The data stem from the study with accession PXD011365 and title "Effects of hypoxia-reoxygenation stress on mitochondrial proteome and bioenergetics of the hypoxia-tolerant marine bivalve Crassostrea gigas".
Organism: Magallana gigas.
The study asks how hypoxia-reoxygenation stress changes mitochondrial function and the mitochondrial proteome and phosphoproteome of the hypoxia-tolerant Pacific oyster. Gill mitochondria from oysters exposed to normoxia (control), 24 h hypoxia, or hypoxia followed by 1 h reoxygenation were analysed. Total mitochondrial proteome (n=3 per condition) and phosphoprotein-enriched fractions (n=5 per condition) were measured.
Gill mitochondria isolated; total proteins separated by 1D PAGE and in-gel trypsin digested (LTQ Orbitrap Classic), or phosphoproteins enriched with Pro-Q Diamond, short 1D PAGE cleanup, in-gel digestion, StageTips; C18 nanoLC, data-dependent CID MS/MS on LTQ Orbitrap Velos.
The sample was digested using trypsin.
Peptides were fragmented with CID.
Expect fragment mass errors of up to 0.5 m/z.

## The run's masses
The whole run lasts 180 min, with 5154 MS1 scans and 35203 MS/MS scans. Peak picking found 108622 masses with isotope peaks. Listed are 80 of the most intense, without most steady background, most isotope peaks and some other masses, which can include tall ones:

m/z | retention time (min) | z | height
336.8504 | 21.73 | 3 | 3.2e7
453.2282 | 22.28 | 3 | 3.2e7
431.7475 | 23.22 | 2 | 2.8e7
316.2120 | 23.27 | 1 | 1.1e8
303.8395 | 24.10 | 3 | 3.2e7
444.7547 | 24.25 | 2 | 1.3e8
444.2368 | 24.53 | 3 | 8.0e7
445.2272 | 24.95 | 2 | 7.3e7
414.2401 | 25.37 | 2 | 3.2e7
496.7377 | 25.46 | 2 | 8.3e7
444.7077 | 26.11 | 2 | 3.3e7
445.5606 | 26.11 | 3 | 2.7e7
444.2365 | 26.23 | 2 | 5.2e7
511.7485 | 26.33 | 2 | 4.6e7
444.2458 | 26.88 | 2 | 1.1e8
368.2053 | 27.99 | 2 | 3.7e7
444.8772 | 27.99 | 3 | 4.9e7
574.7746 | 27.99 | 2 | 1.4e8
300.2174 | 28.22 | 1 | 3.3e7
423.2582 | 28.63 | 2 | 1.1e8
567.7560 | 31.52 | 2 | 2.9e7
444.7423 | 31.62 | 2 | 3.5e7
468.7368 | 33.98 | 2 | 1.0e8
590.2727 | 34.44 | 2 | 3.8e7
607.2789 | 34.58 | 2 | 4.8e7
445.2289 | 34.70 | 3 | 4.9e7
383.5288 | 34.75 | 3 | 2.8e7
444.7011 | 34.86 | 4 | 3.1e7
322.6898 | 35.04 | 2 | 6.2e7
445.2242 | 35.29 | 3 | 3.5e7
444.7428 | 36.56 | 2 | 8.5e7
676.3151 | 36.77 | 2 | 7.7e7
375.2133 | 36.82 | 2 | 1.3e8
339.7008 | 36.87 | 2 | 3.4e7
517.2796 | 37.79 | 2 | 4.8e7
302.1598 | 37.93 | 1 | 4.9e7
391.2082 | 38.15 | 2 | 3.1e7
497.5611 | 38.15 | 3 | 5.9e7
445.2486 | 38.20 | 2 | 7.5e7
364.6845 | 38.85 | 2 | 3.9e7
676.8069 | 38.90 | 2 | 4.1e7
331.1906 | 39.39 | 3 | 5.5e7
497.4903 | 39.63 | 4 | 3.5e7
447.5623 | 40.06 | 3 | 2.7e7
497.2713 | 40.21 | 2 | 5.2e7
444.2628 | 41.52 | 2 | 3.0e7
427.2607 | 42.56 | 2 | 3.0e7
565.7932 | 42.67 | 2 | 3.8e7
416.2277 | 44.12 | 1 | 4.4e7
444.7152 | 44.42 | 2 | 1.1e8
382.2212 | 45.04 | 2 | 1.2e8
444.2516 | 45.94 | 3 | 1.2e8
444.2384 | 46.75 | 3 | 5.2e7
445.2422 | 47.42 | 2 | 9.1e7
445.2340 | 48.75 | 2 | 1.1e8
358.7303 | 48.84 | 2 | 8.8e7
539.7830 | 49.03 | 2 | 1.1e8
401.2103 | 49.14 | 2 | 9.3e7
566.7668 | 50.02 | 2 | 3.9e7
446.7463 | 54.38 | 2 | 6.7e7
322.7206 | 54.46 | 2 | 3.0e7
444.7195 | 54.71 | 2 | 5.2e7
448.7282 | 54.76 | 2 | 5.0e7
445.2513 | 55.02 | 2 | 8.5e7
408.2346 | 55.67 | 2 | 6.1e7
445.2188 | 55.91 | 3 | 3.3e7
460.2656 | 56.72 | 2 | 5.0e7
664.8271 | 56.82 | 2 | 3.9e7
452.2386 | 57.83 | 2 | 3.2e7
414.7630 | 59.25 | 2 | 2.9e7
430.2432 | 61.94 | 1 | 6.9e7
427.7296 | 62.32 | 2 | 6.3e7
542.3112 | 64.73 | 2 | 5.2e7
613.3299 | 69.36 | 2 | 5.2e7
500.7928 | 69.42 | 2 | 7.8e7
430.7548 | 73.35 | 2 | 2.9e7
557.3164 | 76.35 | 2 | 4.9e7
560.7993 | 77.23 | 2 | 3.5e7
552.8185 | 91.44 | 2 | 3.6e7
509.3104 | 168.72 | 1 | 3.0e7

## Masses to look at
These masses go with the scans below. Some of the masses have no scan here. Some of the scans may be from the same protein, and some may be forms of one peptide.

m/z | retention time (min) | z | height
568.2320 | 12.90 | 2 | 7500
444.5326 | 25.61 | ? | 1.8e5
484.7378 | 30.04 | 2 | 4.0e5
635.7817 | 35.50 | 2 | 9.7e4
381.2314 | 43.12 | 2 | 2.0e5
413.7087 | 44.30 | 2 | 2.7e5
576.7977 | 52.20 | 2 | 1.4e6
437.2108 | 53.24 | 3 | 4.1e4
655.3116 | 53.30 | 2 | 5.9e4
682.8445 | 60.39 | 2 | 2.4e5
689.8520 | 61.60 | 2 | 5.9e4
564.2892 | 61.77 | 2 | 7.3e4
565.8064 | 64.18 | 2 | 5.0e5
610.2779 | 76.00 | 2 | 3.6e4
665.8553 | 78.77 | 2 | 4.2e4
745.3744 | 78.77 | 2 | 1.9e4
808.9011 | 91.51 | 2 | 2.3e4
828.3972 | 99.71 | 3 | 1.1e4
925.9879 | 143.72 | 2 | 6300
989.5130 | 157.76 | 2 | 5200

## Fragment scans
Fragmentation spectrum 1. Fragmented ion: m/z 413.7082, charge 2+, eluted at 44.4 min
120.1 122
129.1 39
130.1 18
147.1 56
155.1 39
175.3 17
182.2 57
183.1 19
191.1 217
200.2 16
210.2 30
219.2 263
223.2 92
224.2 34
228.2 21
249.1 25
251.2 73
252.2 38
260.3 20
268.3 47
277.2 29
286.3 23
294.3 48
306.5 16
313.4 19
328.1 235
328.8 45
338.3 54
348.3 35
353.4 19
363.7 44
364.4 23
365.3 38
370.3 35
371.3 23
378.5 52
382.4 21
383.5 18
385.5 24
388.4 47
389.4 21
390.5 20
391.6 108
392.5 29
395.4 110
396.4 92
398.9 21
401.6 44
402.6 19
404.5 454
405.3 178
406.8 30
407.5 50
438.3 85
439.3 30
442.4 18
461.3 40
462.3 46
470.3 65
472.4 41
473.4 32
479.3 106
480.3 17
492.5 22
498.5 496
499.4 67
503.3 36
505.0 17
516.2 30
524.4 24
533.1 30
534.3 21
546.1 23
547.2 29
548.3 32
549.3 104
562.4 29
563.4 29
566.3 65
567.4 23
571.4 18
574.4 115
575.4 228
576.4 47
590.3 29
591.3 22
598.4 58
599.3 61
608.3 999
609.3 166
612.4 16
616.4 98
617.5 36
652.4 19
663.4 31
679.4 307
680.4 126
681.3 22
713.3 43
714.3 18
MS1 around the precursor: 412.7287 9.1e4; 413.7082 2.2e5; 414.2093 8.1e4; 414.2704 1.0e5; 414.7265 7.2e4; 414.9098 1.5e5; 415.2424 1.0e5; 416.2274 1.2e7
Ion assignments: 129.1: y1-H2O, 147.1: y1, 191.1: a2, 219.2: b2, 277.2: y2-NH3, 294.3: y2, 365.3: y3, 404.5: precursor-H2O(2+), 479.3: y4, 480.3: y4+i, 590.3: y5-H2O, 608.3: y5, 609.3: y5+i, 663.4: b6-NH3, 679.4: y6, 680.4: b6, 681.3: b6+i
Candidates, best first:
1) FAENAFK, very high, 98%
From: UspA domain-containing protein (A0A8W8LZT0, Magallana gigas)

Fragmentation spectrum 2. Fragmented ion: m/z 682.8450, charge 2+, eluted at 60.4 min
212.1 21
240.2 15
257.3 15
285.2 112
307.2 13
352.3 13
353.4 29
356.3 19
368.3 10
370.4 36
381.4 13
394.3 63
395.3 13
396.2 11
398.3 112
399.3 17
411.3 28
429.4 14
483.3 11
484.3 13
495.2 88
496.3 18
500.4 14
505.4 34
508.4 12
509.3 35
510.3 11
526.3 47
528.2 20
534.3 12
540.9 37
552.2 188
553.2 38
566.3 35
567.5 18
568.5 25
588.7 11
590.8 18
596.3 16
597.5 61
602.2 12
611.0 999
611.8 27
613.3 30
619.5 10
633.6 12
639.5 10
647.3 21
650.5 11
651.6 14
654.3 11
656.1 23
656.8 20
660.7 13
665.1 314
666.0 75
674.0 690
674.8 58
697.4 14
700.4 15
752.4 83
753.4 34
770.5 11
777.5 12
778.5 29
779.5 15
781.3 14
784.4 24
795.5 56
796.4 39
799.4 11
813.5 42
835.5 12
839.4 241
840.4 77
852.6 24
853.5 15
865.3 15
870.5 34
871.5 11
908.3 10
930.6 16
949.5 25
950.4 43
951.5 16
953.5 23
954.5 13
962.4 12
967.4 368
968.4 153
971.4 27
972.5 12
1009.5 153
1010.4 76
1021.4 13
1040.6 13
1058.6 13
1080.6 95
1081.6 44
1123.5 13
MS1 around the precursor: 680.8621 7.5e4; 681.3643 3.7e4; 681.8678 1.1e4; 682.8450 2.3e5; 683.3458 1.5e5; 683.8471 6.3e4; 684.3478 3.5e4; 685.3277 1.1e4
Ion assignments: 285.2: b3, 370.4: a4, 394.3: y3, 395.3: y3+i, 398.3: b4, 399.3: b4+i, 495.2: y4, 496.3: y4+i, 509.3: b5-NH3, 510.3: b5-NH3+i, 526.3: b5, 540.9: y10(2+), 552.2: y5, 553.2: y5+i, 597.5: y11(2+), 613.3: b6, 647.3: y6-H2O, 665.1: y6, 666.0: y6+i, 674.0: precursor-H2O(2+), 752.4: y7, 753.4: y7+i, 795.5: b8-H2O, 813.5: b8, 839.4: y8, 840.4: y8+i, 852.6: b9-H2O, 870.5: b9, 871.5: b9+i, 949.5: y9-H2O, 950.4: y9-NH3, 951.5: y9-NH3+i, 953.5: b10-H2O, 967.4: y9, 968.4: y9+i, 971.4: b10, 972.5: b10+i, 1080.6: y10, 1081.6: y10+i
Candidates, best first:
1) GNLIQSSIGTSC[+57.0215]K, very high, 99%
From: Uncharacterized protein (A0A8W8JLS9, Magallana gigas)

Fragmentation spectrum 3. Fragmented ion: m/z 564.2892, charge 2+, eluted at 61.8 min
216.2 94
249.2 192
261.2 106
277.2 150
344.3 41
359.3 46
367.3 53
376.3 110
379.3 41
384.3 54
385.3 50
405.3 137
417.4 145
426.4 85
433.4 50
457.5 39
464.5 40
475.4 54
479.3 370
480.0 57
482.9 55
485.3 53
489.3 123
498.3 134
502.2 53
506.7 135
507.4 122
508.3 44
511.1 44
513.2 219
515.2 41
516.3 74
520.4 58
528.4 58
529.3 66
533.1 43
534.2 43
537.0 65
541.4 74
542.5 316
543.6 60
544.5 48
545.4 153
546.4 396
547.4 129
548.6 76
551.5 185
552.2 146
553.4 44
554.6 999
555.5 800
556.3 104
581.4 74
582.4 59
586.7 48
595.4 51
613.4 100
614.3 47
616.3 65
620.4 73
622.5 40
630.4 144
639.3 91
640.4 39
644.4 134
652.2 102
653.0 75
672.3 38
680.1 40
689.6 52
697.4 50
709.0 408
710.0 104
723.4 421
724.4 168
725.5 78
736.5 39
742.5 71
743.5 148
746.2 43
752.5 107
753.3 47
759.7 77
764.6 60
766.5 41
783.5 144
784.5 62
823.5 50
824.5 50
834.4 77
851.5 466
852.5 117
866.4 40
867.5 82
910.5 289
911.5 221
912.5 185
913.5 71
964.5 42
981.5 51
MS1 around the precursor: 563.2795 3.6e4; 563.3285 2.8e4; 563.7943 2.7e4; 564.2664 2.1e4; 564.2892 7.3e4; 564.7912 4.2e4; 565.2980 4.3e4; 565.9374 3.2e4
Ion assignments: 249.2: a2, 261.2: y2, 277.2: b2, 376.3: y3, 405.3: b3, 426.4: y7(2+), 489.3: y4, 639.3: b5, 640.4: b5+i, 723.4: y6, 724.4: y6+i, 752.5: b6, 753.3: b6+i, 834.4: y7-NH3, 851.5: y7, 852.5: y7+i, 867.5: b7, 981.5: b8
Candidates, best first:
1) YLQYALDNK, very high, 99%
From: Aminopeptidase (A0A8W8I7V6, Magallana gigas)

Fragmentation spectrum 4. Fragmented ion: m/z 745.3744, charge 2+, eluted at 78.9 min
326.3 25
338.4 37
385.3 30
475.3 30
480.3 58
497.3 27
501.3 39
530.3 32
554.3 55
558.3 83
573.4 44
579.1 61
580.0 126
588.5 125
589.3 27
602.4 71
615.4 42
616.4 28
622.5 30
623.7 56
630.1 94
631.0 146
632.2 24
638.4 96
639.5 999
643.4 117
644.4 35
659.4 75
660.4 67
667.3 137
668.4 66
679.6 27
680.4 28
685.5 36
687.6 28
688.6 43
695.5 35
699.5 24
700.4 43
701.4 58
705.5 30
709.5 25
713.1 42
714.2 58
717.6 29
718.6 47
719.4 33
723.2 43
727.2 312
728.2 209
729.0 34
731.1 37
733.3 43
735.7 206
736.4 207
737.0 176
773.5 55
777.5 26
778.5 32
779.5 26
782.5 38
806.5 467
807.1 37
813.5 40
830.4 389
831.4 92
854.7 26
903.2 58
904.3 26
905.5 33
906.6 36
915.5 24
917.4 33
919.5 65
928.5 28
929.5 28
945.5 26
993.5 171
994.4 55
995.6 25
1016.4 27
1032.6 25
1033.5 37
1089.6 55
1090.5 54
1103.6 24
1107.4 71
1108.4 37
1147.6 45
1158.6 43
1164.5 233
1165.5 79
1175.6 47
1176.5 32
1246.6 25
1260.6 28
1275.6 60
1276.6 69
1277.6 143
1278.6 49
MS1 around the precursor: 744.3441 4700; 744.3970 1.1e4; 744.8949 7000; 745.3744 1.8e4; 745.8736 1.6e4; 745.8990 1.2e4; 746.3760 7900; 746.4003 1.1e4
Ion assignments: 326.3: b3, 480.3: b5-NH3, 497.3: b5, 501.3: y3, 558.3: y4, 639.5: y11(2+), 643.4: b6-NH3, 644.4: b6-NH3+i, 659.4: y5, 699.5: b7-H2O, 700.4: b7-NH3, 736.4: precursor-H2O(2+), 813.5: b8-H2O, 830.4: y7, 915.5: b9-NH3, 993.5: y8, 994.4: y8+i, 1089.6: y9-H2O, 1107.4: y9, 1108.4: y9+i, 1164.5: y10, 1165.5: y10+i, 1260.6: y11-NH3, 1277.6: y11, 1278.6: y11+i
Candidates, best first:
1) LVIGNYGNTGYYR, very high, 99%
From: Aminopeptidase (A0A8W8I7V6, Magallana gigas)

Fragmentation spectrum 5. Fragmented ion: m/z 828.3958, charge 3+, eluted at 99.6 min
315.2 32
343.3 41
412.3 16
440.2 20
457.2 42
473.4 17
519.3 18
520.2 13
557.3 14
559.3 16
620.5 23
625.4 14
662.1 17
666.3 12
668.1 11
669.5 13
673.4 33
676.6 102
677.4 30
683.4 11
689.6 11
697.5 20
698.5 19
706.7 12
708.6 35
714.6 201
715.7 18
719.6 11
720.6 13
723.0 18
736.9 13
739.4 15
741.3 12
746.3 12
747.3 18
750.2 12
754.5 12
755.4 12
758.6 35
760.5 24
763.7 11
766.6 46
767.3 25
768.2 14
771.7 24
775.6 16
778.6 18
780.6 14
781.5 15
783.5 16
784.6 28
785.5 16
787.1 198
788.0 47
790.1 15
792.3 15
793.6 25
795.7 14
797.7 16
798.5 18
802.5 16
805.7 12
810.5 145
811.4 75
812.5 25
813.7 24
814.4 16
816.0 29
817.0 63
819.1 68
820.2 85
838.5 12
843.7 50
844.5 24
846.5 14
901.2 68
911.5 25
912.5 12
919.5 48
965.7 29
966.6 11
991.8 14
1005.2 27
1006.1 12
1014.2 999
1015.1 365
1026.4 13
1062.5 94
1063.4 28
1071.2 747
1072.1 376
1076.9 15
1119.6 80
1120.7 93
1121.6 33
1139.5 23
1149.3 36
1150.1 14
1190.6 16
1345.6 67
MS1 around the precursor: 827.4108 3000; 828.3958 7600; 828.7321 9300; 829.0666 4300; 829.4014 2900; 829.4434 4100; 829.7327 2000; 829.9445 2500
Ion assignments: 315.2: a4, 343.3: b4, 457.2: b5, 620.5: y12(2+), 676.6: y19(3+) or y13(2+), 714.6: y20(3+), 758.6: y14(2+), 787.1: y15(2+), 810.5: b16-H2O(2+), 843.7: y16(2+), 901.2: y17(2+), 911.5: b9, 912.5: b9+i, 965.7: y18(2+), 1014.2: y19(2+), 1062.5: y20-NH3(2+) or y20-H2O(2+), 1071.2: y20(2+), 1120.7: y21(2+), 1149.3: y22(2+)
Candidates, best first:
1) DAGVNPEDIGYINAHATSTPLGDR, very high, 99%
From: 3-oxoacyl-[acyl-carrier-protein] synthase (CGI_10028247, K1PR08, Magallana gigas)

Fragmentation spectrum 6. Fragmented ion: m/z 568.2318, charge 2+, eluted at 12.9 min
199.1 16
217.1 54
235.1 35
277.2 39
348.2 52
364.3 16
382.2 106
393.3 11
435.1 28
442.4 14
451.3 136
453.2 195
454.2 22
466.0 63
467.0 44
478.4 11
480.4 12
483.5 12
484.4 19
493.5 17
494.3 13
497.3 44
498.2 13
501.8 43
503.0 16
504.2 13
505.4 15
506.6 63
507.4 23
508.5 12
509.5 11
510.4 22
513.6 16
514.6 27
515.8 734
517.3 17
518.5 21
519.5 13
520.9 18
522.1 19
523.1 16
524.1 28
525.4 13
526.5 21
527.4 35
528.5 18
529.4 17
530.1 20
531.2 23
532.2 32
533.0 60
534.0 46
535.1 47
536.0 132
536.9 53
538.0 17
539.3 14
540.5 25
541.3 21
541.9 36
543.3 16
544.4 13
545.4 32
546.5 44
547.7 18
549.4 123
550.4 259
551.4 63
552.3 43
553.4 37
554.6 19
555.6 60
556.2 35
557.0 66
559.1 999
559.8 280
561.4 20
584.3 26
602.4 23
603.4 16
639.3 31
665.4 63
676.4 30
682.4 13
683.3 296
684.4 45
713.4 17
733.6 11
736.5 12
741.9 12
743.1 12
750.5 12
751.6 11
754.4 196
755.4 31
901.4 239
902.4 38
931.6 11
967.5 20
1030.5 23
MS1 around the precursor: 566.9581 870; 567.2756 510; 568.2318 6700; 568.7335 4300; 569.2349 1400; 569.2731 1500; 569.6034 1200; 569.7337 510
Ion assignments: 217.1: y2-H2O, 235.1: y2, 382.2: y3, 435.1: y4-H2O, 451.3: b8(2+), 453.2: y4, 454.2: y4+i, 497.3: b4, 498.2: b4+i, 515.8: b9(2+), 559.1: precursor-H2O(2+), 584.3: b5, 639.3: y6, 665.4: b6-H2O, 683.3: b6, 684.4: b6+i, 754.4: b7, 755.4: b7+i, 901.4: b8, 902.4: b8+i, 1030.5: b9
Candidates, best first:
1) HTEESVAM[+15.9949]ES, very high, 99%
From: 60S ribosomal protein L26 (CGI_10028812, K1QJ08, Magallana gigas)

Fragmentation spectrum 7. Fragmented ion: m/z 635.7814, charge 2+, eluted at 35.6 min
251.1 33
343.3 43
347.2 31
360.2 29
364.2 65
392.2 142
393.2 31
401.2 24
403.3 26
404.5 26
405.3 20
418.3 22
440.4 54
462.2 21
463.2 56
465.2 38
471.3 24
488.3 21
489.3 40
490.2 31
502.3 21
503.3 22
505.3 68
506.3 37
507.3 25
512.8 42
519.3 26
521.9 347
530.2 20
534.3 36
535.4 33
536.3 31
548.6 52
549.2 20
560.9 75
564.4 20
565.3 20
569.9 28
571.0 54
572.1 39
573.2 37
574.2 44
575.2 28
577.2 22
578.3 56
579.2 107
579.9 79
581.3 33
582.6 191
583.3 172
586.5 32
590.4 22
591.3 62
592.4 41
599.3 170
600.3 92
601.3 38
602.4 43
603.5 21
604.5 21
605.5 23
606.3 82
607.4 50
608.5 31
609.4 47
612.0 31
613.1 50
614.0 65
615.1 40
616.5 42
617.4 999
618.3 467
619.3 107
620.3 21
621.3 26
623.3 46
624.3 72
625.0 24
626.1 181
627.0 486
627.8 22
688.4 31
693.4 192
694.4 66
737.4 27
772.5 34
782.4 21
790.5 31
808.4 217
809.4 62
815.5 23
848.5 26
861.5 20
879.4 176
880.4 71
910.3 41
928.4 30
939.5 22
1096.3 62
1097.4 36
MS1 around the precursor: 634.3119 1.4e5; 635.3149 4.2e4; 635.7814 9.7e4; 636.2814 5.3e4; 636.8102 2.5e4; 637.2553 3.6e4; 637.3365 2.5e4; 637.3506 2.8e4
Ion assignments: 364.2: a3, 392.2: b3, 393.2: b3+i, 401.2: y3-NH3, 418.3: y3, 463.2: b4, 488.3: y4-NH3, 505.3: y4, 521.9: y9(2+), 578.3: b5, 579.2: y10(2+), 606.3: y5, 627.0: precursor-H2O(2+), 693.4: y6, 694.4: y6+i, 808.4: y7, 809.4: y7+i, 879.4: y8, 880.4: y8+i
Candidates, best first:
1) [+42.0106]-ADYADSTSKDR, very high, 99%
From: 2'-phosphotransferase (A0A8W8IBP8, Magallana gigas)

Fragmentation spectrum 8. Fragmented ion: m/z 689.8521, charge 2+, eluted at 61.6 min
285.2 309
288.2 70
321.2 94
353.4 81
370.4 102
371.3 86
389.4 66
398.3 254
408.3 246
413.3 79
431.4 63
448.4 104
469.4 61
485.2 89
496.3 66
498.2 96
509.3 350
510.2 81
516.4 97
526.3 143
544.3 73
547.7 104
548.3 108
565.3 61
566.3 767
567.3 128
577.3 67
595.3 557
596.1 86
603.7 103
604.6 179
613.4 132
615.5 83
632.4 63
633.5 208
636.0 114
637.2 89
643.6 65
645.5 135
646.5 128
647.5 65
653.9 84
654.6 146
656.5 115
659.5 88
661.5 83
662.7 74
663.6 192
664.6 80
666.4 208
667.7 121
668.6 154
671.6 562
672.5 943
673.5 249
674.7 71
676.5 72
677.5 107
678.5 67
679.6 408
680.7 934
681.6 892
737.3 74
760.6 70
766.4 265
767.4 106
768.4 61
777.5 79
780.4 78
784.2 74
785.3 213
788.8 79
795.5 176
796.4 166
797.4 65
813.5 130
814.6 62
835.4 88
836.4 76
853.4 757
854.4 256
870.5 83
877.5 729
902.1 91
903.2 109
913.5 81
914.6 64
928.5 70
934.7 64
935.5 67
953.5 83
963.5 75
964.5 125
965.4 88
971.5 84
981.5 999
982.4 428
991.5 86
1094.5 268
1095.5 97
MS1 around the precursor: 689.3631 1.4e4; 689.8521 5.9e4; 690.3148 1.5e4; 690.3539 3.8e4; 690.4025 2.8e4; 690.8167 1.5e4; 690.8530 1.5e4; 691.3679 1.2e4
Against scan 2, the neutral mass is about 14.01 Da heavier. Recurring here: scan 2's b3, b4, b5, b6, b8, b9 and b10. Shifted by that mass: scan 2's y3 to 408.3, y4 to 509.3, y5 to 566.3, y6 to 679.6, y7 to 766.4.
Ion assignments: 285.2: b3, 321.2: y2, 398.3: b4, 408.3: y3, 509.3: y4, 510.2: y4+i, 526.3: b5, 566.3: y5, 567.3: y5+i, 604.6: y11(2+), 613.4: b6, 679.6: y6, 680.7: precursor-H2O(2+), 766.4: y7, 767.4: y7+i, 795.5: b8-H2O, 813.5: b8, 814.6: b8+i, 835.4: y8-H2O, 853.4: y8, 854.4: y8+i, 870.5: b9, 953.5: b10-H2O, 963.5: y9-H2O, 964.5: y9-NH3, 965.4: y9-NH3+i, 971.5: b10, 981.5: y9, 982.4: y9+i, 1094.5: y10, 1095.5: y10+i
Candidates, best first:
1) GNLIQSSIGTSC[+71.0371]K, moderate, 75%
From: Uncharacterized protein (A0A8W8JLS9, Magallana gigas), if the peptide is right

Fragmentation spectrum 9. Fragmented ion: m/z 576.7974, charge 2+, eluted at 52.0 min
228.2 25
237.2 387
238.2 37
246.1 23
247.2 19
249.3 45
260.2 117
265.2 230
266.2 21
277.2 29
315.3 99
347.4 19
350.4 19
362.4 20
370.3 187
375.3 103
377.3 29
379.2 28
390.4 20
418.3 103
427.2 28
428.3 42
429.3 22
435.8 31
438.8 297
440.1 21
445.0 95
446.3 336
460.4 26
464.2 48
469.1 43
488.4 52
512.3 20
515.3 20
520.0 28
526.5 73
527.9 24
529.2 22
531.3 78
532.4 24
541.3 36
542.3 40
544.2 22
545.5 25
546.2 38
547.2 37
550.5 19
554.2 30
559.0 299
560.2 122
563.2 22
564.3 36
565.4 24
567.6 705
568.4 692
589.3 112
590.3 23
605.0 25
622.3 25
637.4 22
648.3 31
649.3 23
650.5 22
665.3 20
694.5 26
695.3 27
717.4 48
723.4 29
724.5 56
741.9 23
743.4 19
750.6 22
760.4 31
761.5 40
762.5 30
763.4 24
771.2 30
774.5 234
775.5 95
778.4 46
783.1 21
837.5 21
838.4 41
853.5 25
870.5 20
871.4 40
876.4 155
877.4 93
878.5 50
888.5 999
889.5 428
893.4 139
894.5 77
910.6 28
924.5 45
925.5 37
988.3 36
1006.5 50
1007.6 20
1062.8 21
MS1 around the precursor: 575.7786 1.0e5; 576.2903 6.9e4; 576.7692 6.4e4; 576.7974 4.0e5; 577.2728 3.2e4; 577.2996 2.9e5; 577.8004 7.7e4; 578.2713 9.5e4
Ion assignments: 237.2: a2, 260.2: y2, 265.2: b2, 375.3: y3, 379.2: b3, 418.3: b4-H2O, 445.0: y8(2+), 488.4: y4, 546.2: b5-H2O, 564.3: b5, 567.6: precursor-H2O(2+), 589.3: y5, 590.3: y5+i, 648.3: b6-NH3, 665.3: b6, 717.4: y6, 760.4: b7-H2O, 761.5: b7-NH3, 774.5: y7, 775.5: y7+i, 778.4: b7, 870.5: y8-H2O, 871.4: y8-NH3, 876.4: b8-NH3, 877.4: b8-NH3+i, 888.5: y8, 889.5: y8+i, 893.4: b8, 894.5: b8+i, 1006.5: b9, 1007.6: b9+i
Candidates, best first:
1) TYNGQTLDLK, very high, 99%
From: CD82 antigen (CGI_10023830, K1QKW7, Magallana gigas)

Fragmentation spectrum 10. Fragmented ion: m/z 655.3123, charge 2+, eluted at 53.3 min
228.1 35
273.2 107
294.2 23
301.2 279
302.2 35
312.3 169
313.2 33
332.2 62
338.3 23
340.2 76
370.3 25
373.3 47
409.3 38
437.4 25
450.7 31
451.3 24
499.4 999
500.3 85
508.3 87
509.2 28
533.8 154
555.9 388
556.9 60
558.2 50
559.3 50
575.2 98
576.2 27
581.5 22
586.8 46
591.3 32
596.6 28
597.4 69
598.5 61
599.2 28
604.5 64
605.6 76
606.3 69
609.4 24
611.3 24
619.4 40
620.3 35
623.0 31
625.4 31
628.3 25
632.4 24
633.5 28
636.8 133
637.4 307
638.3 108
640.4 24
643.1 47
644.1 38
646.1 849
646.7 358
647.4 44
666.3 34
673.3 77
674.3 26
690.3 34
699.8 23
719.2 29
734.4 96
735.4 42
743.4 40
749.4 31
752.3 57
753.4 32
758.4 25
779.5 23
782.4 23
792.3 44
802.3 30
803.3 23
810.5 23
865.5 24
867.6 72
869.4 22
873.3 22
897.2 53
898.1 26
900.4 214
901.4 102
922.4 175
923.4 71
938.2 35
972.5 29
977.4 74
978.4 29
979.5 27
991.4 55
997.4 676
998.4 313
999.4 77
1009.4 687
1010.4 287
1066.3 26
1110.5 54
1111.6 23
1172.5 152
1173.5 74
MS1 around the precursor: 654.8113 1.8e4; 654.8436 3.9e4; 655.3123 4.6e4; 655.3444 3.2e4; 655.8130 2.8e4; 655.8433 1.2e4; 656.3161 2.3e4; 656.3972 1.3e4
Ion assignments: 273.2: a2, 301.2: b2, 370.3: b3-H2O, 508.3: y4, 509.2: y4+i, 558.2: b5, 619.4: y5-H2O, 637.4: y5, 638.3: y5+i, 646.1: precursor-H2O(2+), 673.3: b6, 674.3: b6+i, 734.4: y6-H2O, 752.3: y6, 753.4: y6+i, 802.3: b7, 865.5: y7, 873.3: b8, 922.4: y8, 923.4: y8+i, 972.5: b9, 991.4: y9-H2O, 1009.4: y9, 1010.4: y9+i, 1172.5: y10, 1173.5: y10+i
Candidates, best first:
1) HYSGLDEAVYR, very high, 99%
From: T-complex protein 1 subunit theta (CGI_10002375, K1R0S3, Magallana gigas)

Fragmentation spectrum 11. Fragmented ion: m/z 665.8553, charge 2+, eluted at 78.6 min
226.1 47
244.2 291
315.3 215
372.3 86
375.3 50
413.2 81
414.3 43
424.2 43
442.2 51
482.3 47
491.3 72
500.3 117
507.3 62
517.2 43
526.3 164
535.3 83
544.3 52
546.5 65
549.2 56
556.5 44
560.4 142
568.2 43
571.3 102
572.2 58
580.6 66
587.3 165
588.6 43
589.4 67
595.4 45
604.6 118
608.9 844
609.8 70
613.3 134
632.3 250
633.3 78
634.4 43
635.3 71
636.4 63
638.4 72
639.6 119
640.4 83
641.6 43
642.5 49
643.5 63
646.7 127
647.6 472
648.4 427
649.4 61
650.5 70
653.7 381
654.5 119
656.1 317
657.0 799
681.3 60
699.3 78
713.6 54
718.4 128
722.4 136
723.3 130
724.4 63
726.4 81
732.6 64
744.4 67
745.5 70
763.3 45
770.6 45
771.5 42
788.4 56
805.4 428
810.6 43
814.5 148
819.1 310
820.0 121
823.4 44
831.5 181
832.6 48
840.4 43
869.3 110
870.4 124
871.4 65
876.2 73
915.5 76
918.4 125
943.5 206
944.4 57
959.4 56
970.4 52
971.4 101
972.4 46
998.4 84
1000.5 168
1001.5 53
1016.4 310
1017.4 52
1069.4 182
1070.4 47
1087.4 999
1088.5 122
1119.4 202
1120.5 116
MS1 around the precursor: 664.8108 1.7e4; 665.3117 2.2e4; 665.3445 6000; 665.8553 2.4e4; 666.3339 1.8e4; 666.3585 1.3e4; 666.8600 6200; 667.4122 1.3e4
Ion assignments: 226.1: y2-H2O, 244.2: y2, 315.3: y3, 372.3: y4, 413.2: b4, 482.3: y5-H2O, 500.3: y5, 526.3: b5, 587.3: y6, 595.4: b6-H2O, 613.3: b6, 657.0: precursor-H2O(2+), 718.4: y7, 726.4: b7-H2O, 744.4: b7, 788.4: y8-NH3, 805.4: y8, 831.5: b8, 832.6: b8+i, 918.4: y9, 959.4: b9, 998.4: b10-H2O, 1016.4: b10, 1017.4: b10+i, 1087.4: b11, 1088.5: b11+i
Candidates, best first:
1) AVELLSMSQGAPK, very high, 99%
From: Glycylpeptide N-tetradecanoyltransferase (CGI_10022615, K1R455, Magallana gigas)

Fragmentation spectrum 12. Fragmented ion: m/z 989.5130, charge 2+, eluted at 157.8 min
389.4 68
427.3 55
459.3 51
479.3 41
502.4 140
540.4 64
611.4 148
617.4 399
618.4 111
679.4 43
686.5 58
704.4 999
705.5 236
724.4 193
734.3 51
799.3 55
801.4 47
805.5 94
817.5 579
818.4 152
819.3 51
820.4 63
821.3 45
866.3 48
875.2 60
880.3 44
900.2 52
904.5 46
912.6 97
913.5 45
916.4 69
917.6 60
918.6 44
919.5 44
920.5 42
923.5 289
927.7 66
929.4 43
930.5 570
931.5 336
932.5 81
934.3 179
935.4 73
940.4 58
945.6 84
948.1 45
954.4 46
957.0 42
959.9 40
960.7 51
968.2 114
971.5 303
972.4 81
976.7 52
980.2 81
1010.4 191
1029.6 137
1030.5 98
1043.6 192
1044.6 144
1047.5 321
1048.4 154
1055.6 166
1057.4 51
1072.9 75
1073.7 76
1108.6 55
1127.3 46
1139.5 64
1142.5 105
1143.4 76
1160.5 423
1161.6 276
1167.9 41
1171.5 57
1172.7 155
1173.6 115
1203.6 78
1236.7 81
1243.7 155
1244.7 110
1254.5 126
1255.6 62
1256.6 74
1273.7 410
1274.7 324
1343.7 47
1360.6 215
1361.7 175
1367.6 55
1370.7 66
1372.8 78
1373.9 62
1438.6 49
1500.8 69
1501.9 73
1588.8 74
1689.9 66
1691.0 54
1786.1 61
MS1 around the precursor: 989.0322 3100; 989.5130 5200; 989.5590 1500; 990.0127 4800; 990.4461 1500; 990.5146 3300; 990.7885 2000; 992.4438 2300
Compared with scan 1, the neutral mass is about 1151.61 Da heavier. Recurring here: that scan's y4 and y6. Shifted by that mass: scan 1's b2 to 1370.7 (b13 here).
Ion assignments: 427.3: b4, 479.3: y4, 540.4: b5, 611.4: b6, 679.4: y6, 724.4: b7, 923.5: y8, 1010.4: y9, 1055.6: b10, 1139.5: y10, 1254.5: y11, 1255.6: y11+i, 1367.6: y12, 1370.7: b13
Candidates, best first:
1) [+42.0106]-ATVLIAIDESPFAENAFK, high, 90%
From: UspA domain-containing protein (A0A8W8LZT0, Magallana gigas)

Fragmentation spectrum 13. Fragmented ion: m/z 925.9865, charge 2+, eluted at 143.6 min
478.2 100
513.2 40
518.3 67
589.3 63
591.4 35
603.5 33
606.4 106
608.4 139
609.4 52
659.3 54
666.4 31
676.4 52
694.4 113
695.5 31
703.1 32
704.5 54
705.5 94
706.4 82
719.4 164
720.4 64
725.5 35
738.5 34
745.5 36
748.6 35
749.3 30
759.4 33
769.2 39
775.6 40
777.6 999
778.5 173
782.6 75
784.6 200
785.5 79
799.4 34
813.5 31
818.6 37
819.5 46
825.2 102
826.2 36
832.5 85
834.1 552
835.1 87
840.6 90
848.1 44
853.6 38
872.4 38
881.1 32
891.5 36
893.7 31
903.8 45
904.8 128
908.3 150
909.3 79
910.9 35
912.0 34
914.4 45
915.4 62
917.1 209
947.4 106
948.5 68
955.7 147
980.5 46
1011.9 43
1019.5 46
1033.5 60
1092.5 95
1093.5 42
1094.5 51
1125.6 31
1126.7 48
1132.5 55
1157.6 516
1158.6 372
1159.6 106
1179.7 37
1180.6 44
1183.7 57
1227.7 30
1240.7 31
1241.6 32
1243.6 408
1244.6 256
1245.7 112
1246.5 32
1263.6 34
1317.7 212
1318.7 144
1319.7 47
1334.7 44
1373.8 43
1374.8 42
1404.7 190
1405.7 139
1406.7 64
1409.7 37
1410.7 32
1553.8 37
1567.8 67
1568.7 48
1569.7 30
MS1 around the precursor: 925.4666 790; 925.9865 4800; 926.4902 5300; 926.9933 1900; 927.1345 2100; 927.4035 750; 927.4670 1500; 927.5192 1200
Ion assignments: 478.2: y4, 589.3: y5-NH3, 606.4: y5, 676.4: b6-H2O, 694.4: b6, 695.5: b6+i, 719.4: y6, 720.4: y6+i, 784.6: y13(2+), 832.5: y7, 834.1: y14(2+), 917.1: precursor-H2O(2+), 947.4: y8, 948.5: y8+i, 1019.5: b9, 1132.5: b10, 1157.6: y10, 1158.6: y10+i, 1227.7: b11-H2O, 1245.7: b11, 1246.5: b11+i, 1317.7: y11, 1318.7: y11+i, 1373.8: b12, 1374.8: b12+i, 1404.7: y12, 1405.7: y12+i, 1567.8: y13, 1568.7: y13+i
Candidates, best first:
1) IAVYSC[+57.0215]PLDILQTETK, high, 90%
From: T-complex protein 1 subunit theta (CGI_10002375, K1R0S3, Magallana gigas)

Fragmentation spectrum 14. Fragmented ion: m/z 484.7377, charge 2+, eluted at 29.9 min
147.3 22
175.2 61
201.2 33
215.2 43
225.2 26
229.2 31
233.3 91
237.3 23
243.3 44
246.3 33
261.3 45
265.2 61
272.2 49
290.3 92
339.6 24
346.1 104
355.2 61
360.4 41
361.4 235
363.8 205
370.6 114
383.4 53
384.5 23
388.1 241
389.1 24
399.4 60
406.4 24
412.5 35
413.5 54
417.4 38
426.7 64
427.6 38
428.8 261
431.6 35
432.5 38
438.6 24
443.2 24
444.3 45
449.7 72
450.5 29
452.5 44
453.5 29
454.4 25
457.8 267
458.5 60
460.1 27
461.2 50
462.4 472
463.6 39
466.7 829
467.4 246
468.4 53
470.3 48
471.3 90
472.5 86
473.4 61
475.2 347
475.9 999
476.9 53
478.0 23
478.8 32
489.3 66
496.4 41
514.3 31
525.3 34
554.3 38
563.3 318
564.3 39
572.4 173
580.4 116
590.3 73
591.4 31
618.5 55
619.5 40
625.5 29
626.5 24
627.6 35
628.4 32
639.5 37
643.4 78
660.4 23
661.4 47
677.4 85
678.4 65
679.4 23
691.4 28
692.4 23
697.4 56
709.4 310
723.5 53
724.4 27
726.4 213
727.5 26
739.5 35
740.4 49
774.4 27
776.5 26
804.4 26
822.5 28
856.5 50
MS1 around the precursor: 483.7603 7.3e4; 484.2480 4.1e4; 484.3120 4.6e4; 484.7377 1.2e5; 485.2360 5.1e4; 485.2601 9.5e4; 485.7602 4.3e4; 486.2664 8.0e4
Ion assignments: 175.2: y1, 215.2: a2, 225.2: b2-H2O, 243.3: b2, 290.3: y2, 361.4: y3, 363.8: y6(2+), 388.1: b3-H2O, 389.1: b3-H2O+i, 406.4: b3, 444.3: y4-H2O, 462.4: y4, 475.9: precursor-H2O(2+), 489.3: b4-H2O, 563.3: y5, 564.3: y5+i, 580.4: a5, 661.4: b6-H2O, 709.4: y6-NH3, 726.4: y6, 727.5: y6+i, 776.5: b7-H2O
Candidates, best first:
1) EIYTTADR, very high, 98%
From: 3-oxoacyl-[acyl-carrier-protein] synthase (CGI_10028247, K1PR08, Magallana gigas)

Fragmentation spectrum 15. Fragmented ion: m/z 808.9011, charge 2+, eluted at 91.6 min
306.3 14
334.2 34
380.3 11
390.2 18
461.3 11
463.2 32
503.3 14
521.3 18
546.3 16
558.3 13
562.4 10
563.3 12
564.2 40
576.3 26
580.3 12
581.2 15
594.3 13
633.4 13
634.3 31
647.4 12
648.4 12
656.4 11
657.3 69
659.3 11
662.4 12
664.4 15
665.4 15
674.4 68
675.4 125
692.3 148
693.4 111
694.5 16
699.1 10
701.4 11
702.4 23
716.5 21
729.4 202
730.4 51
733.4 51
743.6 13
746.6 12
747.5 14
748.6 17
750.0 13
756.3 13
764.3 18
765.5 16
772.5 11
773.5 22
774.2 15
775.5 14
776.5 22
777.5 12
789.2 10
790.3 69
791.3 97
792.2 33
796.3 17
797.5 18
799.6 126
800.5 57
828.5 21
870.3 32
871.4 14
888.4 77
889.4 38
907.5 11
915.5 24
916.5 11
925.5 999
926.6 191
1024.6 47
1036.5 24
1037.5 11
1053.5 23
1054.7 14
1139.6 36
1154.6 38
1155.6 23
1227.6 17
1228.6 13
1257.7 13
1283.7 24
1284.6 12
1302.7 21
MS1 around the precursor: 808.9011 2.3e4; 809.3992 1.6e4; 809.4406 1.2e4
Ion assignments: 334.2: b2, 463.2: b3, 564.2: b4, 674.4: b5-H2O, 675.4: b5-NH3, 692.3: b5, 729.4: y6, 730.4: y6+i, 799.6: precursor-H2O(2+), 828.5: y7, 888.4: b7, 889.4: b7+i, 925.5: y8, 926.6: y8+i, 1036.5: y9-NH3, 1037.5: y9-NH3+i, 1053.5: y9, 1054.7: y9+i, 1154.6: y10, 1155.6: y10+i, 1283.7: y11, 1284.6: y11+i
Candidates, best first:
1) FWETQPVPEINEK, very high, 99%
From: Glycylpeptide N-tetradecanoyltransferase (CGI_10022615, K1R455, Magallana gigas)

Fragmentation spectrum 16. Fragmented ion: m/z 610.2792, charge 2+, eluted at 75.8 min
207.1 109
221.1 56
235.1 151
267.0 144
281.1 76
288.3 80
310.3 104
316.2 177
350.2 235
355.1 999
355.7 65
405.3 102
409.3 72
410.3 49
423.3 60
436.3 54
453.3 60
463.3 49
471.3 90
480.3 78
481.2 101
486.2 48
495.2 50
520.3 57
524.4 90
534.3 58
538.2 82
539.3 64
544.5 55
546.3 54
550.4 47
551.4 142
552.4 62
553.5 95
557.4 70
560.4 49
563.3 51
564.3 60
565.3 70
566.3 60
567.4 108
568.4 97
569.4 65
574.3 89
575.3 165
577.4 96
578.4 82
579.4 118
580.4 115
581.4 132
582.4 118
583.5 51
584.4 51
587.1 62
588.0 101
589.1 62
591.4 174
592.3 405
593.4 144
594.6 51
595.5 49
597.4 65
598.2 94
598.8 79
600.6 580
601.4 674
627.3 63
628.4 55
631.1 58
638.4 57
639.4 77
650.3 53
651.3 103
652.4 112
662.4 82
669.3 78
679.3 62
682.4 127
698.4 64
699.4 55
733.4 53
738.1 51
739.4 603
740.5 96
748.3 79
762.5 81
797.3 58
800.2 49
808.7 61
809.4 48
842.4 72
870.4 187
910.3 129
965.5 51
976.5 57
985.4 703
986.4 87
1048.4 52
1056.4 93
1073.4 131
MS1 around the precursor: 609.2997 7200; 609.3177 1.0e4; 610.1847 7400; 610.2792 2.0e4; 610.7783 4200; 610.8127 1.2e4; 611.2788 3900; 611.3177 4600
Ion assignments: 207.1: a2, 235.1: b2, 310.3: y2, 350.2: b3, 405.3: y3-H2O, 423.3: y3, 481.2: b4, 534.3: y4-NH3, 538.2: b5, 551.4: y4, 552.4: y4+i, 601.4: precursor-H2O(2+), 651.3: b6-H2O, 669.3: b6, 682.4: y5, 739.4: y6, 740.5: y6+i, 797.3: b7, 870.4: y7, 910.3: b8, 985.4: y8, 986.4: y8+i, 1056.4: y9 or b9-NH3, 1073.4: b9
Candidates, best first:
1) YADMGMQIYK, very high, 99%
From: Uncharacterized protein (A0A8W8LLD9, Magallana gigas)

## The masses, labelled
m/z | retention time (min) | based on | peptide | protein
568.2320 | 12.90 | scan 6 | HTEESVAM[+15.9949]ES | 60S ribosomal protein L26 (K1QJ08)
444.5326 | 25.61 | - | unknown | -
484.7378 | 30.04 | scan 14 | EIYTTADR | 3-oxoacyl-[acyl-carrier-protein] synthase (K1PR08)
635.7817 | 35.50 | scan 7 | [+42.0106]-ADYADSTSKDR | 2'-phosphotransferase (A0A8W8IBP8)
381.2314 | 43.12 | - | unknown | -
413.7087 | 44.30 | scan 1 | FAENAFK | UspA domain-containing protein (A0A8W8LZT0)
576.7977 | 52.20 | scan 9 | TYNGQTLDLK | CD82 antigen (K1QKW7)
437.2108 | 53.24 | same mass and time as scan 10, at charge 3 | HYSGLDEAVYR | T-complex protein 1 subunit theta (K1R0S3)
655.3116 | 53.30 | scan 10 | HYSGLDEAVYR | T-complex protein 1 subunit theta (K1R0S3)
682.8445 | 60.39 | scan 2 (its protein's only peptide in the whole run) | GNLIQSSIGTSC[+57.0215]K | Uncharacterized protein (A0A8W8JLS9) (rests on one peptide)
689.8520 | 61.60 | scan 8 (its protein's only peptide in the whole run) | GNLIQSSIGTSC[+71.0371]K (uncertain) | Uncharacterized protein (A0A8W8JLS9), if the peptide is right (rests on one peptide)
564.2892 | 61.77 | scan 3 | YLQYALDNK | Aminopeptidase (A0A8W8I7V6)
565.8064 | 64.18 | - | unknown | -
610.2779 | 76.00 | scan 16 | YADMGMQIYK | Uncharacterized protein (A0A8W8LLD9)
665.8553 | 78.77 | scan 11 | AVELLSMSQGAPK | Glycylpeptide N-tetradecanoyltransferase (K1R455)
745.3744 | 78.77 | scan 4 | LVIGNYGNTGYYR | Aminopeptidase (A0A8W8I7V6)
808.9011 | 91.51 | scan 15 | FWETQPVPEINEK | Glycylpeptide N-tetradecanoyltransferase (K1R455)
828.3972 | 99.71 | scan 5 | DAGVNPEDIGYINAHATSTPLGDR | 3-oxoacyl-[acyl-carrier-protein] synthase (K1PR08)
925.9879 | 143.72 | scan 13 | IAVYSC[+57.0215]PLDILQTETK | T-complex protein 1 subunit theta (K1R0S3)
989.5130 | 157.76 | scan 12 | [+42.0106]-ATVLIAIDESPFAENAFK | UspA domain-containing protein (A0A8W8LZT0)

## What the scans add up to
- Scans 1 and 12: 2 peptides of UspA domain-containing protein (A0A8W8LZT0, Magallana gigas). These scans cover residues 2-19 of its 177 residues.
- Scans 3 and 4: 2 peptides of Aminopeptidase (A0A8W8I7V6, Magallana gigas). These scans cover residues 626-638 and 843-851 of its 963 residues.
- Scans 5 and 14: 2 peptides of 3-oxoacyl-[acyl-carrier-protein] synthase (CGI_10028247, K1PR08, Magallana gigas). These scans cover residues 123-130 and 300-323 of its 428 residues.
- Scans 10 and 13: 2 peptides of T-complex protein 1 subunit theta (CGI_10002375, K1R0S3, Magallana gigas). These scans cover residues 19-29 and 459-474 of its 764 residues.
- Scans 11 and 15: 2 peptides of Glycylpeptide N-tetradecanoyltransferase (CGI_10022615, K1R455, Magallana gigas). These scans cover residues 131-143 and 155-167 of its 559 residues.